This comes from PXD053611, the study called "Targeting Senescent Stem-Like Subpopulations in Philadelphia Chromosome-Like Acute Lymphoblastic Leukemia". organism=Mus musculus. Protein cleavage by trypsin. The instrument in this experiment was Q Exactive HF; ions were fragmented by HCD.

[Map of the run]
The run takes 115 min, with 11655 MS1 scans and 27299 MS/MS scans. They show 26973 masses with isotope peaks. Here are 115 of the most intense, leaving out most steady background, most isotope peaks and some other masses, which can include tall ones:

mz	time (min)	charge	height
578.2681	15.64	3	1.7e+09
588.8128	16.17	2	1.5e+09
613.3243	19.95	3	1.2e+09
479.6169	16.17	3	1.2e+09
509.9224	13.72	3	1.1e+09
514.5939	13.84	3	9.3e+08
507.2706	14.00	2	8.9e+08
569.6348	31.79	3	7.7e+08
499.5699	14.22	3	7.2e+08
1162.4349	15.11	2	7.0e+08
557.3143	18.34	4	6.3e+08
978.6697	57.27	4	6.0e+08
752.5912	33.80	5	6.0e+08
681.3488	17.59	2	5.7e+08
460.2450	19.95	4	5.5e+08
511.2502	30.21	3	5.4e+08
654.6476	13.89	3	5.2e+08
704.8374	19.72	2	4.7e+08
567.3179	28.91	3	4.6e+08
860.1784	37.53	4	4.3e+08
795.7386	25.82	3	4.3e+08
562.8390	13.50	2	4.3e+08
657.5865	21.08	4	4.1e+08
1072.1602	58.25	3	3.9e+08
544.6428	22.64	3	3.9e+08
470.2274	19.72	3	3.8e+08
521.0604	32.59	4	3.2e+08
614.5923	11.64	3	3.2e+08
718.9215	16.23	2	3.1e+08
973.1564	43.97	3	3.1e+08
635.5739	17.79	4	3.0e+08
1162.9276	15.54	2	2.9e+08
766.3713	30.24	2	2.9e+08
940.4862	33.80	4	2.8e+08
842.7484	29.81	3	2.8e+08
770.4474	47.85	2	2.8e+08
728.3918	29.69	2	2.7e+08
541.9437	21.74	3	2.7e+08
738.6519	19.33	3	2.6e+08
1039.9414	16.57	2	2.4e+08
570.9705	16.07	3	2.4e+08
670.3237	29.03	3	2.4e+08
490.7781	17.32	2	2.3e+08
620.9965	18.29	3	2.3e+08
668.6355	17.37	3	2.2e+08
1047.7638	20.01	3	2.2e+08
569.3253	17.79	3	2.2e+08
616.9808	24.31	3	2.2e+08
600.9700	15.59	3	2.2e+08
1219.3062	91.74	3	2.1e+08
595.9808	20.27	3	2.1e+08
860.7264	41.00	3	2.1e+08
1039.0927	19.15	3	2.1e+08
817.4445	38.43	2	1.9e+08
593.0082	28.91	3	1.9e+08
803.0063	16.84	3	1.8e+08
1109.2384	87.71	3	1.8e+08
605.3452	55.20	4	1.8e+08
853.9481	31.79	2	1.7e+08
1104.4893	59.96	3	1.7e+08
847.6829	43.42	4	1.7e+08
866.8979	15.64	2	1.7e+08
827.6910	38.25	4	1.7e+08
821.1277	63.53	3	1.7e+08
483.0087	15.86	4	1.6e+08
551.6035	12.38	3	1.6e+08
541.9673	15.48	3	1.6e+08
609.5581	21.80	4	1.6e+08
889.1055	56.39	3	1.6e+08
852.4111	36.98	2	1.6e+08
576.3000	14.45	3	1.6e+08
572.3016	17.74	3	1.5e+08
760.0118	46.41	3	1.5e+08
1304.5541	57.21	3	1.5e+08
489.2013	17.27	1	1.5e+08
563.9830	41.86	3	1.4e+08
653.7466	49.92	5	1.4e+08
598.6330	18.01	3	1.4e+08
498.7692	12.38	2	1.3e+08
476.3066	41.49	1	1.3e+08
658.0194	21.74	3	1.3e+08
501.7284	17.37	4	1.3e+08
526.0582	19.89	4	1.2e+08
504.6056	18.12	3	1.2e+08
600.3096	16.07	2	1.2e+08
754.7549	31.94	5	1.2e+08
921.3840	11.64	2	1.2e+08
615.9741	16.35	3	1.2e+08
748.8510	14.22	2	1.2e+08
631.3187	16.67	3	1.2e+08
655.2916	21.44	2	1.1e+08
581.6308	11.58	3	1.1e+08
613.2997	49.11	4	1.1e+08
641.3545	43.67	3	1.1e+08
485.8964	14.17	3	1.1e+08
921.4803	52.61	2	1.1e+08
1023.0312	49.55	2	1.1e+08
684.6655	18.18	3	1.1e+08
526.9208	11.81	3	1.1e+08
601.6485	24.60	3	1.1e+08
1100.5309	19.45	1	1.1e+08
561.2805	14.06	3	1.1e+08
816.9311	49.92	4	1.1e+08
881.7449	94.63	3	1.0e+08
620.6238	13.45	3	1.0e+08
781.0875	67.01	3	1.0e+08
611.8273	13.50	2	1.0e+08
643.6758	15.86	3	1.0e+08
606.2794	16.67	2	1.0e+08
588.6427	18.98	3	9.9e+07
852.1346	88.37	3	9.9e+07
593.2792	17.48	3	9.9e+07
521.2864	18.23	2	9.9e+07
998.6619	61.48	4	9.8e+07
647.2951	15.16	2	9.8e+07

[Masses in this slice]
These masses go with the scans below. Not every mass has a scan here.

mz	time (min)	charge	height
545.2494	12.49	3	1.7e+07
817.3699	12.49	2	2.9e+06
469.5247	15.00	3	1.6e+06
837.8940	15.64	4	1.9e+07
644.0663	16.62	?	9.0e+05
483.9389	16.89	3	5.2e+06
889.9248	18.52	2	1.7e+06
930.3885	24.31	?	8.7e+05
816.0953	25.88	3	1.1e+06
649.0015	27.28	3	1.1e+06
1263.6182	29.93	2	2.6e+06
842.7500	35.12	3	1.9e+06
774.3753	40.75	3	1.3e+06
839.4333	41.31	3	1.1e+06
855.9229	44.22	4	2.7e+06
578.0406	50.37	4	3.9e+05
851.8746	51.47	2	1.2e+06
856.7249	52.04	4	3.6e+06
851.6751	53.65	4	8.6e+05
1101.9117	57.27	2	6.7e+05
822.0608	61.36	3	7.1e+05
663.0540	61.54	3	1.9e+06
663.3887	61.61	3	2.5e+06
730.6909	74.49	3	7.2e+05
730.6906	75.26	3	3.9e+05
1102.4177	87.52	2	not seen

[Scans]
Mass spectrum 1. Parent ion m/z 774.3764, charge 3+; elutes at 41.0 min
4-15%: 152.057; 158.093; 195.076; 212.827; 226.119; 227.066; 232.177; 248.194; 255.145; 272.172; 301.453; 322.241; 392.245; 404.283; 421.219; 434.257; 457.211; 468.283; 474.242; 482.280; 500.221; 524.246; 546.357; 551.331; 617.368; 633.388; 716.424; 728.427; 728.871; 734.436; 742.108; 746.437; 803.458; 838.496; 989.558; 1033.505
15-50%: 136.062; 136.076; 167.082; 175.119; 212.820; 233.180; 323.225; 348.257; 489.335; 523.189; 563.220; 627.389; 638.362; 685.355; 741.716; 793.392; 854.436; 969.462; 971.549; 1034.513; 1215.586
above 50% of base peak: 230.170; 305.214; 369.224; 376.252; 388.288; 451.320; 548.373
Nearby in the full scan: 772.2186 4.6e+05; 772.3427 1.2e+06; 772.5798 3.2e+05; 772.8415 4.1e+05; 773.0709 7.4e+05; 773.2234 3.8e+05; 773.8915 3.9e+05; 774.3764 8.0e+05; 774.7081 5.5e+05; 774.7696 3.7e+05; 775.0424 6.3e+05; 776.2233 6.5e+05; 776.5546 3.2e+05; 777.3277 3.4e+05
What each peak is: 136.076 = immonium Y; 158.093 = y1-17; 175.119 = y1; 255.145 = y2-17; 272.172 = y2; 305.214 = tag ion; 369.224 = y3; 482.280 = b6^2; 551.331 = y5-98; 638.362 = y6-98; 685.355 = b9^2; 728.871 = b10^2; 741.716 = precursor-98^3; 793.392 = b11^2; 854.436 = y8-98; 969.462 = y9-98
Putative IDs:
  (+304.21)-RLSQSSYQDSESLS(+79.97)PPR [95%]

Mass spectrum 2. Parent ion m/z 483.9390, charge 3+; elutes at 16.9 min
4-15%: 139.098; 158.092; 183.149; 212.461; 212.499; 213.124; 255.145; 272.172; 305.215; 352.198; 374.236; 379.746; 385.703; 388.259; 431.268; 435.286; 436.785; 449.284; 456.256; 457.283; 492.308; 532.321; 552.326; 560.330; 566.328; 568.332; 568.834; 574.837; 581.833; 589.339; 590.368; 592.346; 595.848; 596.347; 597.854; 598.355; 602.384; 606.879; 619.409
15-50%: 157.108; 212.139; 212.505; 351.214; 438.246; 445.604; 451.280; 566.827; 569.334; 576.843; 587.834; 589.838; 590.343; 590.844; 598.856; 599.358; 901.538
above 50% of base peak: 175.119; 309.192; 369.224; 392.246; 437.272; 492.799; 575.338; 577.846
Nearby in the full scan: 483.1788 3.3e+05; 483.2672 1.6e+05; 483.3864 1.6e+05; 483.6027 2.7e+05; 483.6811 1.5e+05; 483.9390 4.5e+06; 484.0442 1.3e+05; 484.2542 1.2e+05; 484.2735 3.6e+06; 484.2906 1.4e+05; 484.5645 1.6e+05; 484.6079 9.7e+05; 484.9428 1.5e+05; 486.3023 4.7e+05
What each peak is: 157.108 = y1-18; 158.092 = y1-17; 175.119 = y1; 255.145 = y2-17; 272.172 = y2; 305.215 = tag ion; 351.214 = y3-18; 352.198 = y3-17; 369.224 = y3; 379.746 = b4^2; 392.246 = b1; 438.246 = y4-98; 449.284 = b5-17^2; 451.280 = precursor-98^3; 492.308 = b6-98^2; 602.384 = b3
Putative IDs:
  (+304.21)-SPLRRS(+79.97)PPR [99%]

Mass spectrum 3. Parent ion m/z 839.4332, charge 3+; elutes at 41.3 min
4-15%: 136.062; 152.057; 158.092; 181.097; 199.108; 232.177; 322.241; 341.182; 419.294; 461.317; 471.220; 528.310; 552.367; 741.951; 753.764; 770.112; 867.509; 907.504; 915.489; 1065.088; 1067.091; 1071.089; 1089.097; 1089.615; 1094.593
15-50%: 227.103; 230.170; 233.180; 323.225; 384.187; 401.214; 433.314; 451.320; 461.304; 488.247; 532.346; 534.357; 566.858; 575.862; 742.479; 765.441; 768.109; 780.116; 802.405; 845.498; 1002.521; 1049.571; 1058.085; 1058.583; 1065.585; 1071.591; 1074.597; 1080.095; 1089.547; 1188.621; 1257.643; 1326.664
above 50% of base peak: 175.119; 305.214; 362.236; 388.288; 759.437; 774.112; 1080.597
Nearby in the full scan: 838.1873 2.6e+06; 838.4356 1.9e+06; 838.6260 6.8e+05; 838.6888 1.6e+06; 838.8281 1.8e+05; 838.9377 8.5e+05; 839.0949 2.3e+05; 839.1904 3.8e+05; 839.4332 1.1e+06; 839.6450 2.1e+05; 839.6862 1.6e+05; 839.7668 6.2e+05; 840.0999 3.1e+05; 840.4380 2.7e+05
What each peak is: 158.092 = y1-17; 175.119 = y1; 305.214 = tag ion; 384.187 = y3-17; 401.214 = y3; 461.317 = b1; 471.220 = y4-17; 488.247 = y4; 532.346 = b4-98^2; 802.405 = y7; 915.489 = y8; 1002.521 = y9; 1058.085 = b14-98^2; 1058.583 = b14-98^2 isotope; 1089.547 = y10; 1188.621 = y11; 1257.643 = y12-98
Putative IDs:
  (+304.21)-RK(+304.21)TS(+79.97)S(+79.97)VSSISQVSPER [60%]
  (+304.21)-RK(+304.21)TS(+79.97)SVS(+79.97)SISQVSPER [25%]
  (+304.21)-RK(+304.21)T(+79.97)SS(+79.97)VSSISQVSPER [5%]

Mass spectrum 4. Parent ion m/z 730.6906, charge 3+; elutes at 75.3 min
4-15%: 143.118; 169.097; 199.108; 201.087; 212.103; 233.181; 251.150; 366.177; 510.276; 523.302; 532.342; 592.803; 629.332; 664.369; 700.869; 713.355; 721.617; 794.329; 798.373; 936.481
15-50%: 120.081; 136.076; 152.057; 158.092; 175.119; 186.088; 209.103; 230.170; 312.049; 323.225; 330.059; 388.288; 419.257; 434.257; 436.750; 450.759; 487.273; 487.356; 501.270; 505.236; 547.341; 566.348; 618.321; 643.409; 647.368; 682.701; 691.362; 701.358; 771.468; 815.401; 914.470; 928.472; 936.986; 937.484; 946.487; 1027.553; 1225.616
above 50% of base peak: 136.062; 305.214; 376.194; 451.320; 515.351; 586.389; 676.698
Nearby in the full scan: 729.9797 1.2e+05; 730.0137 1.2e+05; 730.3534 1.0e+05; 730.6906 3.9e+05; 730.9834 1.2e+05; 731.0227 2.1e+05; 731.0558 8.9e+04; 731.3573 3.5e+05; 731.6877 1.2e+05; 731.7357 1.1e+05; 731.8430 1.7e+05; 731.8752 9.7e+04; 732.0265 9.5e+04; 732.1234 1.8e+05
What each peak is: 158.092 = y1-17; 175.119 = y1; 305.214 = tag ion; 376.194 = y4; 419.257 = b1; 436.750 = b5-98^2; 501.270 = b6-98^2; 505.236 = y5; 532.342 = b2; 618.321 = y6; 647.368 = b3; 664.369 = b9-98^2; 701.358 = y7-64; 713.355 = b9^2; 815.401 = y8-64; 914.470 = y9-64; 1027.553 = y10-64
Putative IDs:
  (+304.21)-NIDRS(+79.97)EIVNM(+15.99)LEGSGR [99%]

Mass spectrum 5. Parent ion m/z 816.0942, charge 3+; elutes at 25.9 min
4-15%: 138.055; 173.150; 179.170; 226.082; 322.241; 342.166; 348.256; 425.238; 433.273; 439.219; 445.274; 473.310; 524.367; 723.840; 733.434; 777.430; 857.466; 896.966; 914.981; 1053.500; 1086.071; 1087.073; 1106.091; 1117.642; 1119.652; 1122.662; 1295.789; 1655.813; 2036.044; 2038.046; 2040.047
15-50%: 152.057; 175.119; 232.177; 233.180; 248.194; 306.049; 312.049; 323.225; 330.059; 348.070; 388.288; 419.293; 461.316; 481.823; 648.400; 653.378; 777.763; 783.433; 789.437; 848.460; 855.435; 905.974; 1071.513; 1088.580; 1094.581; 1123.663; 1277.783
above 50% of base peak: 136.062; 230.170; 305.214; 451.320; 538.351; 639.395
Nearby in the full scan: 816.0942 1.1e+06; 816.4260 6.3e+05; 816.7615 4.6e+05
What each peak is: 305.214 = tag ion; 451.320 = y1; 461.316 = b1; 481.823 = b3-98^2; 538.351 = y2; 639.395 = b6-98^2; 653.378 = y3; 783.433 = precursor-98^3; 848.460 = b10-98^2; 855.435 = y5; 905.974 = b11-98^2; 1053.500 = y7-18; 1071.513 = y7; 1277.783 = b6-98
Putative IDs:
  (+304.21)-RK(+304.21)S(+79.97)LSDSESDDSK(+304.21) [90%]
  (+304.21)-RK(+304.21)SLSDS(+79.97)ESDDSK(+304.21) [5%]

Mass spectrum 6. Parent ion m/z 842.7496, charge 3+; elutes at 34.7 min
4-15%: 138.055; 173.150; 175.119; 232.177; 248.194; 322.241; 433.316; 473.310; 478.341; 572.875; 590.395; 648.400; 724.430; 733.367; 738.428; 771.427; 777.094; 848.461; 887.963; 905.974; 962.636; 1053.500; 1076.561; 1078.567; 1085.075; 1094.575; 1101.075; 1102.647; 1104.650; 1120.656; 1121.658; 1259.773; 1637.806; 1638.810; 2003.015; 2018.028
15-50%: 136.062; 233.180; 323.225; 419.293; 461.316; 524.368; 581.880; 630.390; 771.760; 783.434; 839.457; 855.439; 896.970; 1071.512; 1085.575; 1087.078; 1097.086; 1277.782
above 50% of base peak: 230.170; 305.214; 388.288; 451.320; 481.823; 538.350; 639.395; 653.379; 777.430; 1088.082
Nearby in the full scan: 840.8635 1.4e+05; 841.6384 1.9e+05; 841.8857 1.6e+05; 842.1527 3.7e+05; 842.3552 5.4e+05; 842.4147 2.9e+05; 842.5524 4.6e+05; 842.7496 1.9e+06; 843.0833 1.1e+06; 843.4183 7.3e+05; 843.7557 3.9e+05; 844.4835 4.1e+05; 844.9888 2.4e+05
Relative to scan 5, this peptide measures about 79.97 Da heavier. The peaks in common include that scan's b1, y1, y2, y3 and y5.
What each peak is: 305.214 = tag ion; 433.316 = a1; 451.320 = y1; 461.316 = b1; 481.823 = b3-98^2; 538.350 = y2; 581.880 = b5-98^2; 639.395 = b6-98^2; 653.379 = y3; 855.439 = y5; 962.636 = b3-98; 1053.500 = y7-98; 1277.782 = b6-98
Putative IDs:
  (+304.21)-RK(+304.21)S(+79.97)LSDS(+79.97)ESDDSK(+304.21) [90%]

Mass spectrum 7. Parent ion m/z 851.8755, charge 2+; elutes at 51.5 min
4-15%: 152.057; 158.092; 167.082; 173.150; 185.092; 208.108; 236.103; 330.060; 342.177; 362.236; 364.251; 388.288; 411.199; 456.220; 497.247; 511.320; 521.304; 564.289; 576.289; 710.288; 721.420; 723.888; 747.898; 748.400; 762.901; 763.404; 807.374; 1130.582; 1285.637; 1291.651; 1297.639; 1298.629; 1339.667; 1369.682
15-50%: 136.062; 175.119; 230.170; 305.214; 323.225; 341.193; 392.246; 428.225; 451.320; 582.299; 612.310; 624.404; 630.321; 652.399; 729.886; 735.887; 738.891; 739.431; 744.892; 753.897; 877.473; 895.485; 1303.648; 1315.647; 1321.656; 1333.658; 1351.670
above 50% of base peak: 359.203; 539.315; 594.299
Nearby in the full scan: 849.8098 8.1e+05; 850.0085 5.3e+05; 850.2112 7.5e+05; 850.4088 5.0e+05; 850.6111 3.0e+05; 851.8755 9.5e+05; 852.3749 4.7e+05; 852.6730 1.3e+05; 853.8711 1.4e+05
What each peak is: 158.092 = y1-17; 167.082 = internal PS-18; 175.119 = y1; 185.092 = internal PS; 305.214 = tag ion; 341.193 = y3-18; 342.177 = y3-17; 359.203 = y3; 364.251 = a1; 392.246 = b1; 428.225 = y4-98; 511.320 = a2; 521.304 = b2-18; 539.315 = b2; 612.310 = y6-98; 624.404 = a3; 652.399 = b3; 710.288 = y6; 721.420 = b4-18; 739.431 = b4; 895.485 = b6-98
Putative IDs:
  (+304.21)-SFISSS(+79.97)PSS(+79.97)PSR [90%]
  (+304.21)-SFISS(+79.97)SPSS(+79.97)PSR [5%]

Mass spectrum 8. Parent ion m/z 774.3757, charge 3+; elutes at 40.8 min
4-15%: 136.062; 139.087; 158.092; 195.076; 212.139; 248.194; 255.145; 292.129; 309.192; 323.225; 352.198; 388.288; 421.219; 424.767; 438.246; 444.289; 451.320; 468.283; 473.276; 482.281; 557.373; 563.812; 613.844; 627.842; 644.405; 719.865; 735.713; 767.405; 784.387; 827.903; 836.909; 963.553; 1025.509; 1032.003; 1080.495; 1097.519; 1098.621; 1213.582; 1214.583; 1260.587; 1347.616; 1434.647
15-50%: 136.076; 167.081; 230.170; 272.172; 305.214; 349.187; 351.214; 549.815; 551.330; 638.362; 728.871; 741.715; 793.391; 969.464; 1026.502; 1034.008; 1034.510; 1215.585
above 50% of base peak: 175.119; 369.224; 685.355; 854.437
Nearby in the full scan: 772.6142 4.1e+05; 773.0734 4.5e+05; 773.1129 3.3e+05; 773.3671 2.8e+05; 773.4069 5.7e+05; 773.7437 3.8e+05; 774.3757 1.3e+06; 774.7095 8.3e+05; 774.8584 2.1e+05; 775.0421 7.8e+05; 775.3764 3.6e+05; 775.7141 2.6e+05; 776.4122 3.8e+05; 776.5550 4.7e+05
The same precursor as scan 1 and at about the same time. Recurring here: that scan's b6^2, b9^2, b10^2, b11^2, y1, y2 and y3.
What each peak is: 136.076 = immonium Y; 158.092 = y1-17; 175.119 = y1; 255.145 = y2-17; 272.172 = y2; 292.129 = internal YQ; 305.214 = tag ion; 351.214 = y3-18; 352.198 = y3-17; 369.224 = y3; 438.246 = y4-98; 473.276 = b6-18^2; 482.281 = b6^2; 551.330 = y5-98; 557.373 = b2-17; 563.812 = b7^2; 627.842 = b8^2; 638.362 = y6-98; 644.405 = b3-17; 685.355 = b9^2; 719.865 = b10-18^2; 728.871 = b10^2; 741.715 = precursor-98^3; 767.405 = y7-98; 784.387 = b11-18^2; 793.391 = b11^2; 827.903 = b12-18^2; 836.909 = b12^2; 854.437 = y8-98; 963.553 = b6; 969.464 = y9-98; 1097.519 = y10-98; 1260.587 = y11-98; 1347.616 = y12-98; 1434.647 = y13-98
Putative IDs:
  (+304.21)-RLSQSSYQDSESLS(+79.97)PPR [99%]

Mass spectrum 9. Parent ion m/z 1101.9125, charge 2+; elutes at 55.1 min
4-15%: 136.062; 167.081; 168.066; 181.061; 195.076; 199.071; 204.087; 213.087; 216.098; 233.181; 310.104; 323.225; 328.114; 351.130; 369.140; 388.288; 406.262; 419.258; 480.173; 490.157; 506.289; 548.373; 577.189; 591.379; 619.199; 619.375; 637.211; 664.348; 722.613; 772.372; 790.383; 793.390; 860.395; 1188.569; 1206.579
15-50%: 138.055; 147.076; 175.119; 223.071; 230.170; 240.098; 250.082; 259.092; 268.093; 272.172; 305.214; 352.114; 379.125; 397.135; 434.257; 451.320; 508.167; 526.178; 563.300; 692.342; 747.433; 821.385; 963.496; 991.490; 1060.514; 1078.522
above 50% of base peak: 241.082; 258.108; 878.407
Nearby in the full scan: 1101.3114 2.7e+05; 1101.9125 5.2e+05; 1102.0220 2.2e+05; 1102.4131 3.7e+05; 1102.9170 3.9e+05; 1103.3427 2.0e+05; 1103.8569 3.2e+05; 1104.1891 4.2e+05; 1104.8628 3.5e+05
What each peak is: 147.076 = y1; 258.108 = y2-18; 259.092 = y2-17; 305.214 = tag ion; 406.262 = a1; 434.257 = b1; 563.300 = b2; 664.348 = a3; 692.342 = b3; 793.390 = a4; 821.385 = b4; 860.395 = b5-18; 878.407 = b5; 963.496 = a6; 991.490 = b6; 1060.514 = b7-18; 1078.522 = b7; 1188.569 = b8-18; 1206.579 = b8
Putative IDs:
  (+304.21)-EEEEGISQES(+79.97)S(+79.97)EEEQ [99%]

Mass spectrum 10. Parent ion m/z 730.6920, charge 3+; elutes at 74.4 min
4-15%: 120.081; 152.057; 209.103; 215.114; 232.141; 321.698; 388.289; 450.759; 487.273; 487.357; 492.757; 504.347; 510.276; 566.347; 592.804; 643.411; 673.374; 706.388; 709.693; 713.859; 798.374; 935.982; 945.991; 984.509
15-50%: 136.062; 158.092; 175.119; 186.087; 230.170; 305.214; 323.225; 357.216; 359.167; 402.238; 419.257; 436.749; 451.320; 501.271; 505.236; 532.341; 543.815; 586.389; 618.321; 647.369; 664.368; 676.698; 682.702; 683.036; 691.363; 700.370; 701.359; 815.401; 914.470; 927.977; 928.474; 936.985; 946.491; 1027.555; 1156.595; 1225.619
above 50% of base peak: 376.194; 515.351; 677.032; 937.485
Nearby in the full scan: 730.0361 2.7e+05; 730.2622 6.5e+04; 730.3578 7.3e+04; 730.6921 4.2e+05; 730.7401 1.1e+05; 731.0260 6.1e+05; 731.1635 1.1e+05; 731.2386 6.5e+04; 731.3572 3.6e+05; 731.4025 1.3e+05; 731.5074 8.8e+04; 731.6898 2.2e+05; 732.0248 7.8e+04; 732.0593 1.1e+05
Same precursor as scan 4. Recurring here: that scan's b1, b2, b3, y1, y4, y5 and y6.
What each peak is: 158.092 = y1-17; 175.119 = y1; 215.114 = y2-17; 232.141 = y2; 305.214 = tag ion; 359.167 = y4-17; 376.194 = y4; 402.238 = b4^2; 419.257 = b1; 436.749 = b5-98^2; 501.271 = b6-98^2; 504.347 = a2; 505.236 = y5; 532.341 = b2; 618.321 = y6; 647.369 = b3; 664.368 = b9-98^2; 701.359 = y7-64; 815.401 = y8-64; 914.470 = y9-64; 1027.555 = y10-64; 1156.595 = y11-64
Putative IDs:
  (+304.21)-NIDRS(+79.97)EIVNM(+15.99)LEGSGR [99%]

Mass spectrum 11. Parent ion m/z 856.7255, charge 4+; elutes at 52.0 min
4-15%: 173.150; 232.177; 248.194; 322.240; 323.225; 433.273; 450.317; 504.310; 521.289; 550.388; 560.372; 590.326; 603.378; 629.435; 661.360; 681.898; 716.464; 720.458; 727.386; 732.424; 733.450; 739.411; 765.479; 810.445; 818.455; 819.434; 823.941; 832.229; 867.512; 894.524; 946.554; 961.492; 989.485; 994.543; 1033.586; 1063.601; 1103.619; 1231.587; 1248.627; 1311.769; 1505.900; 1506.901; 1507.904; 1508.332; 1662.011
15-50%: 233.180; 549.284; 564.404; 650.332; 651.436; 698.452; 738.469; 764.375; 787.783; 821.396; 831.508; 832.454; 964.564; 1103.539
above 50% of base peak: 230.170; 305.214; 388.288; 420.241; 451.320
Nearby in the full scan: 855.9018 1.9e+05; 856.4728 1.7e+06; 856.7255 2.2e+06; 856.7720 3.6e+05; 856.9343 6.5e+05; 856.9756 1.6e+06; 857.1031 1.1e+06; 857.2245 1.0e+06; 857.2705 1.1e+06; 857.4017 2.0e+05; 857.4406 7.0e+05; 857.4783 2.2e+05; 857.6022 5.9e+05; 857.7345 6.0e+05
What each peak is: 305.214 = tag ion; 420.241 = b1; 451.320 = y1; 521.289 = a2; 549.284 = b2; 564.404 = y2; 629.435 = internal K(+304.21)PV; 650.332 = b3; 651.436 = y3; 720.458 = y4-18; 733.450 = y8-98^2; 738.469 = y4; 764.375 = b4; 821.396 = b5; 823.941 = b10-17^2; 831.508 = y10-98^2; 832.454 = b10^2; 867.512 = y5; 946.554 = y6-18; 961.492 = a7; 964.564 = y6; 989.485 = b7; 1033.586 = y7-98; 1103.539 = b8; 1231.587 = b9; 1662.011 = y10-98
Putative IDs:
  (+304.21)-DETNGPANQK(+304.21)PVK(+304.21)S(+79.97)PESSIK(+304.21) as its M+1 isotope [99%]

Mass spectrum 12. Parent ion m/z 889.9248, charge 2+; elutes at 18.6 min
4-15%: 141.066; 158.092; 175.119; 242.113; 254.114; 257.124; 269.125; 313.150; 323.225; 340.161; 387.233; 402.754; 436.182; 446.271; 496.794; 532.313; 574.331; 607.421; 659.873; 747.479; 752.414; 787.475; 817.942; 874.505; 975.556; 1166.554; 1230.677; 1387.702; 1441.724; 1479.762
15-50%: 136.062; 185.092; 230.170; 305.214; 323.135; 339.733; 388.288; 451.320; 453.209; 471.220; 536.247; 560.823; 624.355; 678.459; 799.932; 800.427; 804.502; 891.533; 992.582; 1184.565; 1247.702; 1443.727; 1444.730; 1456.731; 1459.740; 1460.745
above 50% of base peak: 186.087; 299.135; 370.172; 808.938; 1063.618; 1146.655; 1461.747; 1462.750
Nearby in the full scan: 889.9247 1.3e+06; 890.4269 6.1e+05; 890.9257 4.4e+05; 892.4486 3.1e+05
What each peak is: 185.092 = b2; 257.124 = internal ANA; 299.135 = b3; 305.214 = tag ion; 370.172 = b4; 451.320 = y1; 453.209 = b5-18; 471.220 = b5; 496.794 = y7-98^2; 532.313 = y8-98^2; 607.421 = y2; 678.459 = y3; 747.479 = y4-98; 804.502 = y5-98; 891.533 = y6-98; 992.582 = y7-98; 1063.618 = y8-98
Putative IDs:
  (+42.01)-AANATM(+15.99)ATSGS(+79.97)ARK(+304.21) [99%]

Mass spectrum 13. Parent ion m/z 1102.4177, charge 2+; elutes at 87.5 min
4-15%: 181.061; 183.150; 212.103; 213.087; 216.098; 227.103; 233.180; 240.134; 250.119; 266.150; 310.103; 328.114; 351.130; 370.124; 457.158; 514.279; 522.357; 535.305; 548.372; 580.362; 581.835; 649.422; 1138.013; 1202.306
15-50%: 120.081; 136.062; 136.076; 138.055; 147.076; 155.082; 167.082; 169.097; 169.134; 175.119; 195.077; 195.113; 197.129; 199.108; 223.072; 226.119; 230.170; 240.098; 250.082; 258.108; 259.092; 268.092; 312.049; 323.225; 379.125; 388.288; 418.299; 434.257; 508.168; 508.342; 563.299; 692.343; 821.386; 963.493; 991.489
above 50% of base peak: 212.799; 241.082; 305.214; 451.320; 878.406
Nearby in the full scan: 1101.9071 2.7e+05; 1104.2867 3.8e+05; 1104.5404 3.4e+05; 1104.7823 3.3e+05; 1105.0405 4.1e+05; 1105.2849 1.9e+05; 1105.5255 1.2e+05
What each peak is: 147.076 = y1; 258.108 = y2-18; 259.092 = y2-17; 305.214 = tag ion; 434.257 = b1; 535.305 = a2; 563.299 = b2; 692.343 = b3; 821.386 = b4; 878.406 = b5; 963.493 = a6; 991.489 = b6
Putative IDs:
  (+304.21)-EEEEGIS(+79.97)QESS(+79.97)EEEQ as its M+1 isotope [35%]
  (+304.21)-EEEEGIS(+79.97)QES(+79.97)SEEEQ as its M+1 isotope [30%]
  (+304.21)-EEEEGISQES(+79.97)S(+79.97)EEEQ as its M+1 isotope [10%]
  something else [25%]

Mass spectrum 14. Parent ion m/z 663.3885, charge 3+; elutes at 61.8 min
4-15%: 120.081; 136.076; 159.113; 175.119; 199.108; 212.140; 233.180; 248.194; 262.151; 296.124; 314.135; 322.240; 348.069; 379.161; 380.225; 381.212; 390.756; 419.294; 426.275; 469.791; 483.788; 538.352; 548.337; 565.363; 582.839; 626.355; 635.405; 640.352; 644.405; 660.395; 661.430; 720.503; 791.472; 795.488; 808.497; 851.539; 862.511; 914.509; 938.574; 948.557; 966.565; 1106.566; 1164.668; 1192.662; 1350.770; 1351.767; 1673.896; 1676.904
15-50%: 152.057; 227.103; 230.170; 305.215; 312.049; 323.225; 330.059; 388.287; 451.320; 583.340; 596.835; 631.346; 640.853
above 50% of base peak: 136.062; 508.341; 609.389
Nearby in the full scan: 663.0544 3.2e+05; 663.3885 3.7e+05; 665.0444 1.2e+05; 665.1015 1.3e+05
What each peak is: 120.081 = immonium F; 296.124 = internal SPE-18; 305.215 = tag ion; 314.135 = internal SPE; 451.320 = y1; 483.788 = b6^2; 508.341 = y2; 596.835 = b8^2; 609.389 = y3; 631.346 = b9-18^2; 640.352 = b9^2; 640.853 = b9^2 isotope; 644.405 = b3-17; 661.430 = b3; 791.472 = b4-17; 795.488 = y5; 808.497 = b4; 862.511 = b5-17; 938.574 = a6; 948.557 = b6-18; 966.565 = b6; 1164.668 = a8; 1192.662 = b8
Putative IDs:
  (+304.21)-RSIFASPESVTGK(+304.21) as its M+1 isotope [99%]

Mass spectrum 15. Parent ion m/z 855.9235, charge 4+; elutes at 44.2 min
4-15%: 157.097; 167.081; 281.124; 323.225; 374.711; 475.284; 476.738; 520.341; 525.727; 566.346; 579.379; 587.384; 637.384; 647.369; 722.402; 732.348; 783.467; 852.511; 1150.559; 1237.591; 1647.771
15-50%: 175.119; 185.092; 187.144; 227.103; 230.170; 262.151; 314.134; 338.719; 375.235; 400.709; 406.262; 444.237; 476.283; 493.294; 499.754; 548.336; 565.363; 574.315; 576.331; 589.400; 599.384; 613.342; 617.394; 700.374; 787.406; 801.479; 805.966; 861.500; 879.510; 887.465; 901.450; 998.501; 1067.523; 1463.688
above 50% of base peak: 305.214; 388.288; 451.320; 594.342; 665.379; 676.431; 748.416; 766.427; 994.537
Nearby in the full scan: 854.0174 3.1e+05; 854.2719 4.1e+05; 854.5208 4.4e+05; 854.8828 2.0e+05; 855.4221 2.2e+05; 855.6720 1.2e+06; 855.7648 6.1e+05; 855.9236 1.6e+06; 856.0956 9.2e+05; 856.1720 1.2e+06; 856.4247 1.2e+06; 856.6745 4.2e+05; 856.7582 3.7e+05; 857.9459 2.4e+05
What each peak is: 157.097 = internal PS-28; 167.081 = internal PS-18; 175.119 = y1; 185.092 = internal PS; 227.103 = internal PE; 262.151 = y2; 305.214 = tag ion; 314.134 = internal SPE; 375.235 = y3; 406.262 = b1; 475.284 = b2-18; 476.283 = y4; 493.294 = b2; 499.754 = y9^2; 520.341 = internal SK(+304.21); 566.346 = a3; 576.331 = b3-18; 594.342 = b3; 599.384 = internal PSK(+304.21)-18; 613.342 = y5; 617.394 = internal PSK(+304.21); 637.384 = a4; 647.369 = b4-18; 665.379 = b4; 700.374 = y6; 748.416 = b5-18; 766.427 = b5; 787.406 = y7; 801.479 = internal PSK(+304.21)PS; 805.966 = b10^2; 861.500 = b6-18; 879.510 = b6; 901.450 = y8; 994.537 = b7; 998.501 = y9; 1067.523 = y10-98; 1463.688 = b22-18^2
Putative IDs:
  (+304.21)-TSTATIDPSK(+304.21)PSPESM(+15.99)S(+79.97)PNSSHTLSR as its M+1 isotope [90%]

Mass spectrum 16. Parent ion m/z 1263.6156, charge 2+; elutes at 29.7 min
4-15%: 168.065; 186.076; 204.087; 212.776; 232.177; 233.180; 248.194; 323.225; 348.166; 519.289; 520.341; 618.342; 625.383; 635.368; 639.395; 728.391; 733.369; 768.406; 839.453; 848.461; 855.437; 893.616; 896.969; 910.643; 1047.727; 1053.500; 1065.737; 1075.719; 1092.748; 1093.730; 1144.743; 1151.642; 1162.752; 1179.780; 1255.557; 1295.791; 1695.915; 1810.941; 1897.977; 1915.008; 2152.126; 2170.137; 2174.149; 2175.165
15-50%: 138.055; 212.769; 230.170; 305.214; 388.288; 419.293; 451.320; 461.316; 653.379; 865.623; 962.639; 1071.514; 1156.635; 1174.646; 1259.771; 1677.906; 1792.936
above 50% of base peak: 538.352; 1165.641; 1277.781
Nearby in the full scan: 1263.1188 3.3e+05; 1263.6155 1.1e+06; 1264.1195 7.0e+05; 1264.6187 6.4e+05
The same neutral mass as scan 6, in a different charge state, but 5 min earlier. Shared peaks include that scan's b1, y1, y2, y3 and y5.
What each peak is: 305.214 = tag ion; 451.320 = y1; 461.316 = b1; 520.341 = y2-18; 538.352 = y2; 635.368 = y3-18; 639.395 = b6-98^2; 653.379 = y3; 768.406 = y4; 855.437 = y5; 865.623 = a2; 893.616 = b2; 962.639 = b3-98; 1053.500 = y7-98; 1075.719 = b4-98; 1162.752 = b5-98; 1255.557 = y9-98; 1277.781 = b6-98
Putative IDs:
  (+304.21)-RK(+304.21)S(+79.97)LSDS(+79.97)ESDDSK(+304.21) [80%]
  (+304.21)-RK(+304.21)SLS(+79.97)DS(+79.97)ESDDSK(+304.21) [15%]

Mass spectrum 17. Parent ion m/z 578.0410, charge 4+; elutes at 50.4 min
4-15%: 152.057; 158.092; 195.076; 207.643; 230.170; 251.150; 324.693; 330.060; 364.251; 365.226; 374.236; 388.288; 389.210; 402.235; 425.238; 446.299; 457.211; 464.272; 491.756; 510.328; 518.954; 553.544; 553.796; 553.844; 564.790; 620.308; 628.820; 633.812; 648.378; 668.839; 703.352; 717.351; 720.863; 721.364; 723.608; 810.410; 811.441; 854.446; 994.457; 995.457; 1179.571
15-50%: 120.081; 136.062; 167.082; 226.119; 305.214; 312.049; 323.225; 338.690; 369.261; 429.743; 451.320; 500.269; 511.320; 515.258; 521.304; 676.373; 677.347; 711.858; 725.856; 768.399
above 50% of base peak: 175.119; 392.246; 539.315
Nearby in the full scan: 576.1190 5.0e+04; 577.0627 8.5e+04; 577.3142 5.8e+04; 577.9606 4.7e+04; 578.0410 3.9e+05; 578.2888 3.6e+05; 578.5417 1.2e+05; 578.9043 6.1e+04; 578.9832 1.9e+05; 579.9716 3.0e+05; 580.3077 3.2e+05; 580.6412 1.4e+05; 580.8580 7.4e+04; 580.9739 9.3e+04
What each peak is: 120.081 = immonium F; 158.092 = y1-17; 175.119 = y1; 226.119 = internal PQ; 251.150 = internal HL; 305.214 = tag ion; 338.690 = b3^2; 364.251 = a1; 392.246 = b1; 429.743 = b5-98^2; 491.756 = y8-17^2; 500.269 = y8^2; 511.320 = a2; 515.258 = y4; 521.304 = b2-18; 539.315 = b2; 553.544 = precursor-98^4; 553.796 = precursor-98^4 isotope; 564.790 = y9^2; 620.308 = y10-17^2; 628.820 = y10^2; 648.378 = a3; 668.839 = y11-17^2; 676.373 = b3; 677.347 = y11^2; 711.858 = y12-98^2; 768.399 = y13-98^2; 854.446 = y7-17
Putative IDs:
  (+304.21)-SFHLS(+79.97)PQEQSIRPQDR [99%]

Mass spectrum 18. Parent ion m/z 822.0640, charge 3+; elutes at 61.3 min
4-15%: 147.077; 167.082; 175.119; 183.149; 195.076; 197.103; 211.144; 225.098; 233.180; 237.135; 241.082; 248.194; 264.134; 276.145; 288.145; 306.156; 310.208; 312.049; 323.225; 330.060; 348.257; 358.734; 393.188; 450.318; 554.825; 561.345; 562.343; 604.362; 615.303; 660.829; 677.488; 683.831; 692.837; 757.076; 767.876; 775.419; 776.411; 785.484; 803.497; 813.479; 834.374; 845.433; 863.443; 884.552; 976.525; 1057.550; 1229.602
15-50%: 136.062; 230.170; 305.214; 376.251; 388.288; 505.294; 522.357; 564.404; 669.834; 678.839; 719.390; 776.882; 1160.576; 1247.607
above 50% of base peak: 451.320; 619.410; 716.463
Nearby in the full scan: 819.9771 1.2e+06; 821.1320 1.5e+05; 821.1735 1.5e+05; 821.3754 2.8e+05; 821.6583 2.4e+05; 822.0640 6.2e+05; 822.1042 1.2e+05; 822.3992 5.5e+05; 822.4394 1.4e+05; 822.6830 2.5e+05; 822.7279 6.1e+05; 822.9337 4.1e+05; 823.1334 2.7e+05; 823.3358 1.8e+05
What each peak is: 197.103 = internal SH-28; 225.098 = internal SH; 237.135 = internal HV; 305.214 = tag ion; 310.208 = y3^2; 348.257 = a1; 358.734 = y4^2; 376.251 = b1; 451.320 = y1; 505.294 = b2; 522.357 = y2; 554.825 = y8-98^2; 604.362 = b3; 619.410 = y3; 692.837 = b11-98^2; 716.463 = y4; 719.390 = b4; 776.411 = b5; 785.484 = y5-98; 845.433 = b6-18; 863.443 = b6; 884.552 = y6-98; 976.525 = b7; 1160.576 = b9-98; 1247.607 = b10-98
Putative IDs:
  (+304.21)-AEVDGSLS(+79.97)DSHVS(+79.97)PPAK(+304.21) [90%]
  (+304.21)-AEVDGSLSDS(+79.97)HVS(+79.97)PPAK(+304.21) [10%]

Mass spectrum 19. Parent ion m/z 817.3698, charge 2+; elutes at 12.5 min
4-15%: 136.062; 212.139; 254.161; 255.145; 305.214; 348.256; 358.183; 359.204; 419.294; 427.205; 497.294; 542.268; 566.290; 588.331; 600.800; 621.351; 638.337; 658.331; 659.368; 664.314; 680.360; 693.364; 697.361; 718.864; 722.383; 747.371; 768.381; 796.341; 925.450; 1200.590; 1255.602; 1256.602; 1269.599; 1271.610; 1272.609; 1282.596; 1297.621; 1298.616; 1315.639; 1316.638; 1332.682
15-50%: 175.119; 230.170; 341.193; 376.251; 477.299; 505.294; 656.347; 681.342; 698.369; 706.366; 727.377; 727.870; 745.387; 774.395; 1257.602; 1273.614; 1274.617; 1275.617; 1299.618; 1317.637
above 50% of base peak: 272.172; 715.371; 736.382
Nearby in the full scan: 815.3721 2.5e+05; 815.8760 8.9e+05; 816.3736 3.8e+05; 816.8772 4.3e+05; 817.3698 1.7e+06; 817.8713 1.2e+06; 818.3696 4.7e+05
What each peak is: 175.119 = y1; 254.161 = y2-18; 255.145 = y2-17; 272.172 = y2; 305.214 = tag ion; 341.193 = y3-98; 348.256 = a1; 358.183 = internal SNR; 376.251 = b1; 477.299 = a2; 497.294 = y4-98; 505.294 = b2; 588.331 = b3-64; 659.368 = b4-64; 698.369 = y6-98; 768.381 = precursor-98^2; 774.395 = b5-64; 796.341 = y6
Putative IDs:
  (+304.21)-AEM(+15.99)ADSNRS(+79.97)PR [95%]

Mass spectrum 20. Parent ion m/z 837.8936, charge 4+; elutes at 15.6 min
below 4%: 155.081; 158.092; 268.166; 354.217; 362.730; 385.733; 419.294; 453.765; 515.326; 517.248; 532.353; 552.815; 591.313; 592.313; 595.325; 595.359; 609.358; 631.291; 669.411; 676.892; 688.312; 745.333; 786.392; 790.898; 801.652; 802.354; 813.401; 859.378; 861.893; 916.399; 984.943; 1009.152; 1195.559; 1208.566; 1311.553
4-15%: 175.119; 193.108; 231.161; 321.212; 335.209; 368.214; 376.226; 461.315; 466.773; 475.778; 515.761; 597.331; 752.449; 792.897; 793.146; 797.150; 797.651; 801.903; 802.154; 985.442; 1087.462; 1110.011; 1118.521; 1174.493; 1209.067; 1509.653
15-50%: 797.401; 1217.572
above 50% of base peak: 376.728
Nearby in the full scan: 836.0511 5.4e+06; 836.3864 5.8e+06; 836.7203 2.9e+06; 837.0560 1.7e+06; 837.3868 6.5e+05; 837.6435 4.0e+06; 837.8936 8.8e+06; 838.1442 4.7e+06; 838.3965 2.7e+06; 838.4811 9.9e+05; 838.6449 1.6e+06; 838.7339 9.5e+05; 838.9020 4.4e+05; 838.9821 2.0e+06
What each peak is: 158.092 = y1-17; 175.119 = y1; 517.248 = y7; 631.291 = y9; 688.312 = y10; 745.333 = y11; 802.354 = y12; 859.378 = y13; 916.399 = y14; 1087.462 = y17
Putative IDs:
  (+304.21)-AHTPT(+79.97)PGIYMGRPTHSGGGGGGGGGGGGGGGGGGGR as its M+2 isotope [30%]
  (+304.21)-AHTPTPGIY(+79.97)MGRPTHSGGGGGGGGGGGGGGGGGGGR as its M+2 isotope [15%]
  (+304.21)-AHTPTPGIYMGRPTHS(+79.97)GGGGGGGGGGGGGGGGGGGR as its M+2 isotope [15%]
  (+304.21)-AHT(+79.97)PTPGIYMGRPTHSGGGGGGGGGGGGGGGGGGGR as its M+2 isotope [15%]
  something else [25%]

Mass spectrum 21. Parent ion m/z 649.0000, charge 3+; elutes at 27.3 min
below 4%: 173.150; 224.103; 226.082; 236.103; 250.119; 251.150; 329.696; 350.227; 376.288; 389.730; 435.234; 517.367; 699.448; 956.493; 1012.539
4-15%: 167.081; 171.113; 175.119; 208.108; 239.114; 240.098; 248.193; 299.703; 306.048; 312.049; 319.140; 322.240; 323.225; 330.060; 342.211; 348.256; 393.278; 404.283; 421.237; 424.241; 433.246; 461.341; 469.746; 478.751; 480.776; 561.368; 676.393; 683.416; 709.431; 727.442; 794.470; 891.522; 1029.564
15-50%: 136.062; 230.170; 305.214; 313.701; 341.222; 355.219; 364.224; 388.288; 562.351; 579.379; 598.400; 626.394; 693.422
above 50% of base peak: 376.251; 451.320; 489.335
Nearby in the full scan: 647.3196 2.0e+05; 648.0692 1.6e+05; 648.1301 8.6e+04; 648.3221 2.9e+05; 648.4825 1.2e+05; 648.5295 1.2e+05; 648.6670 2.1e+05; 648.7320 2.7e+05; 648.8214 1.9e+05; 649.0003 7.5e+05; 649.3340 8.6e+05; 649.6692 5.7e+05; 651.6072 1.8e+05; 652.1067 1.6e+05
What each peak is: 239.114 = internal HT; 251.150 = internal LH; 305.214 = tag ion; 313.701 = b3^2; 348.256 = a1; 355.219 = b4-18^2; 364.224 = b4^2; 376.251 = b1; 435.234 = b5-18^2; 451.320 = y1; 461.341 = a2; 478.751 = b6-98^2; 480.776 = y6-98^2; 489.335 = b2; 561.368 = y2-18; 562.351 = y2-17; 579.379 = y2; 598.400 = a3; 626.394 = b3; 676.393 = y3-17; 693.422 = y3; 699.448 = a4; 709.431 = b4-18; 727.442 = b4; 794.470 = y4; 891.522 = y5; 956.493 = b6-98
Putative IDs:
  (+304.21)-ALHTC(+57.02)S(+79.97)PTNQK(+304.21) [95%]

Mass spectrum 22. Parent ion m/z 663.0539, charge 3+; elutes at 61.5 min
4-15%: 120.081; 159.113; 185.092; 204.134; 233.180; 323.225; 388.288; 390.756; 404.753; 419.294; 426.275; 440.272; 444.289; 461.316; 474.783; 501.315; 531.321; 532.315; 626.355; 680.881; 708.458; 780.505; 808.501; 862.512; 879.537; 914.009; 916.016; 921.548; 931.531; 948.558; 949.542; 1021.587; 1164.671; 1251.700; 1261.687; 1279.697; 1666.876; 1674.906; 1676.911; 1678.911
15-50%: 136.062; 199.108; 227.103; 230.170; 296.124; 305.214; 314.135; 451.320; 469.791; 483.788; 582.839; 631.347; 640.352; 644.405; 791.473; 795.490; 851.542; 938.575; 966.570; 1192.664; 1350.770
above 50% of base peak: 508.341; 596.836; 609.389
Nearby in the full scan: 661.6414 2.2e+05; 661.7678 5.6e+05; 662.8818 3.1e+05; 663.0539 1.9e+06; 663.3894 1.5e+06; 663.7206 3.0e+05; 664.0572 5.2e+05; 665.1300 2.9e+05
What each peak is: 120.081 = immonium F; 185.092 = internal SP; 199.108 = internal PE-28; 227.103 = internal PE; 296.124 = internal SPE-18; 305.214 = tag ion; 314.135 = internal SPE; 404.753 = b4^2; 440.272 = b5^2; 451.320 = y1; 461.316 = b1; 474.783 = b6-18^2; 483.788 = b6^2; 508.341 = y2; 531.321 = b2-17; 532.315 = b7^2; 596.836 = b8^2; 609.389 = y3; 631.347 = b9-18^2; 640.352 = b9^2; 644.405 = b3-17; 680.881 = b10-18^2; 708.458 = y4; 780.505 = a4; 791.473 = b4-17; 795.490 = y5; 808.501 = b4; 851.542 = a5; 862.512 = b5-17; 879.537 = b5; 938.575 = a6; 948.558 = b6-18; 949.542 = b6-17; 966.570 = b6; 1021.587 = y7; 1164.671 = a8; 1192.664 = b8; 1251.700 = a9; 1261.687 = b9-18; 1279.697 = b9
Putative IDs:
  (+304.21)-RSIFASPESVTGK(+304.21) [99%]

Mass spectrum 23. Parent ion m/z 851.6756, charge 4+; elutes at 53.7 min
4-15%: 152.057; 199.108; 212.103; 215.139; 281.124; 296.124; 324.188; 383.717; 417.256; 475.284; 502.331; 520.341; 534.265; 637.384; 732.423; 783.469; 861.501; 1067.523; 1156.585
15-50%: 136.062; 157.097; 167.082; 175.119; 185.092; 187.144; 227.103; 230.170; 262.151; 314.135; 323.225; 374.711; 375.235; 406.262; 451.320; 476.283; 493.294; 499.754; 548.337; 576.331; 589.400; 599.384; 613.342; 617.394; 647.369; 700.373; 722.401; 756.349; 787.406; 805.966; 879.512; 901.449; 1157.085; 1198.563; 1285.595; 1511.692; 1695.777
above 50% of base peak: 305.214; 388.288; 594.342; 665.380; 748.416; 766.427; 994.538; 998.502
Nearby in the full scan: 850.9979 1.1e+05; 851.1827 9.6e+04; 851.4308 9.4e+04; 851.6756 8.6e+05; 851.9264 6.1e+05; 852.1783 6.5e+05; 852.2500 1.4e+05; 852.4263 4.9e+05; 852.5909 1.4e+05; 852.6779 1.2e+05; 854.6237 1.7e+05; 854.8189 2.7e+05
What each peak is: 157.097 = internal PS-28; 167.082 = internal PS-18; 175.119 = y1; 185.092 = internal PS; 187.144 = internal TI-28; 199.108 = internal PE-28; 212.103 = internal PN; 215.139 = internal TI; 227.103 = internal PE; 262.151 = y2; 296.124 = internal SPE-18; 305.214 = tag ion; 314.135 = internal SPE; 375.235 = y3; 406.262 = b1; 475.284 = b2-18; 476.283 = y4; 493.294 = b2; 499.754 = y9^2; 502.331 = internal SK(+304.21)-18; 520.341 = internal SK(+304.21); 534.265 = y10-98^2; 576.331 = b3-18; 594.342 = b3; 599.384 = internal PSK(+304.21)-18; 613.342 = y5; 617.394 = internal PSK(+304.21); 637.384 = a4; 647.369 = b4-18; 665.380 = b4; 700.373 = y6; 732.423 = internal DPSK(+304.21); 748.416 = b5-18; 756.349 = y14-98^2; 766.427 = b5; 787.406 = y7; 805.966 = b10^2; 861.501 = b6-18; 879.512 = b6; 901.449 = y8; 994.538 = b7; 998.502 = y9; 1067.523 = y10-98; 1156.585 = y19-98^2; 1157.085 = y19-98^2 isotope; 1198.563 = y11-98; 1285.595 = y12-98; 1511.692 = y14-98; 1695.777 = y16-98
Putative IDs:
  (+304.21)-TSTATIDPSK(+304.21)PSPESMS(+79.97)PNSSHTLSR [99%]

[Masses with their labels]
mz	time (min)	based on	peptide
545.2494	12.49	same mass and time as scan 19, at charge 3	(+304.21)-AEM(+15.99)ADSNRS(+79.97)PR
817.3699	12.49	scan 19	(+304.21)-AEM(+15.99)ADSNRS(+79.97)PR
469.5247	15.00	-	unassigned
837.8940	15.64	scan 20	(+304.21)-AHTPT(+79.97)PGIYMGRPTHSGGGGGGGGGGGGGGGGGGGR as its M+2 isotope (only a guess)
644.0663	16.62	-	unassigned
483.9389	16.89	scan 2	(+304.21)-SPLRRS(+79.97)PPR
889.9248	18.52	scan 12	(+42.01)-AANATM(+15.99)ATSGS(+79.97)ARK(+304.21)
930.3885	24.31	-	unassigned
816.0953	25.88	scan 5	(+304.21)-RK(+304.21)S(+79.97)LSDSESDDSK(+304.21) (site uncertain)
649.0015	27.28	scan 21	(+304.21)-ALHTC(+57.02)S(+79.97)PTNQK(+304.21)
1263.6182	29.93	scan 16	(+304.21)-RK(+304.21)S(+79.97)LSDS(+79.97)ESDDSK(+304.21) (site uncertain)
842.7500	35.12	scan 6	(+304.21)-RK(+304.21)S(+79.97)LSDS(+79.97)ESDDSK(+304.21)
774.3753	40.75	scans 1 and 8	(+304.21)-RLSQSSYQDSESLS(+79.97)PPR
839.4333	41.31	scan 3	(+304.21)-RK(+304.21)TS(+79.97)S(+79.97)VSSISQVSPER (site uncertain)
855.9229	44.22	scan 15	(+304.21)-TSTATIDPSK(+304.21)PSPESM(+15.99)S(+79.97)PNSSHTLSR as its M+1 isotope
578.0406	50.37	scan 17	(+304.21)-SFHLS(+79.97)PQEQSIRPQDR
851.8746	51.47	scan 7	(+304.21)-SFISSS(+79.97)PSS(+79.97)PSR (site uncertain)
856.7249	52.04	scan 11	(+304.21)-DETNGPANQK(+304.21)PVK(+304.21)S(+79.97)PESSIK(+304.21) as its M+1 isotope
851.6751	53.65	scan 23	(+304.21)-TSTATIDPSK(+304.21)PSPESMS(+79.97)PNSSHTLSR
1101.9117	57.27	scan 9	(+304.21)-EEEEGISQES(+79.97)S(+79.97)EEEQ
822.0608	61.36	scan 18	(+304.21)-AEVDGSLS(+79.97)DSHVS(+79.97)PPAK(+304.21) (site uncertain)
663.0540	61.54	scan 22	(+304.21)-RSIFASPESVTGK(+304.21)
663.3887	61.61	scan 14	(+304.21)-RSIFASPESVTGK(+304.21) as its M+1 isotope
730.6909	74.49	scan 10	(+304.21)-NIDRS(+79.97)EIVNM(+15.99)LEGSGR
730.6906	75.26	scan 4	(+304.21)-NIDRS(+79.97)EIVNM(+15.99)LEGSGR
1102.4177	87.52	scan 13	(+304.21)-EEEEGIS(+79.97)QESS(+79.97)EEEQ as its M+1 isotope (only a guess)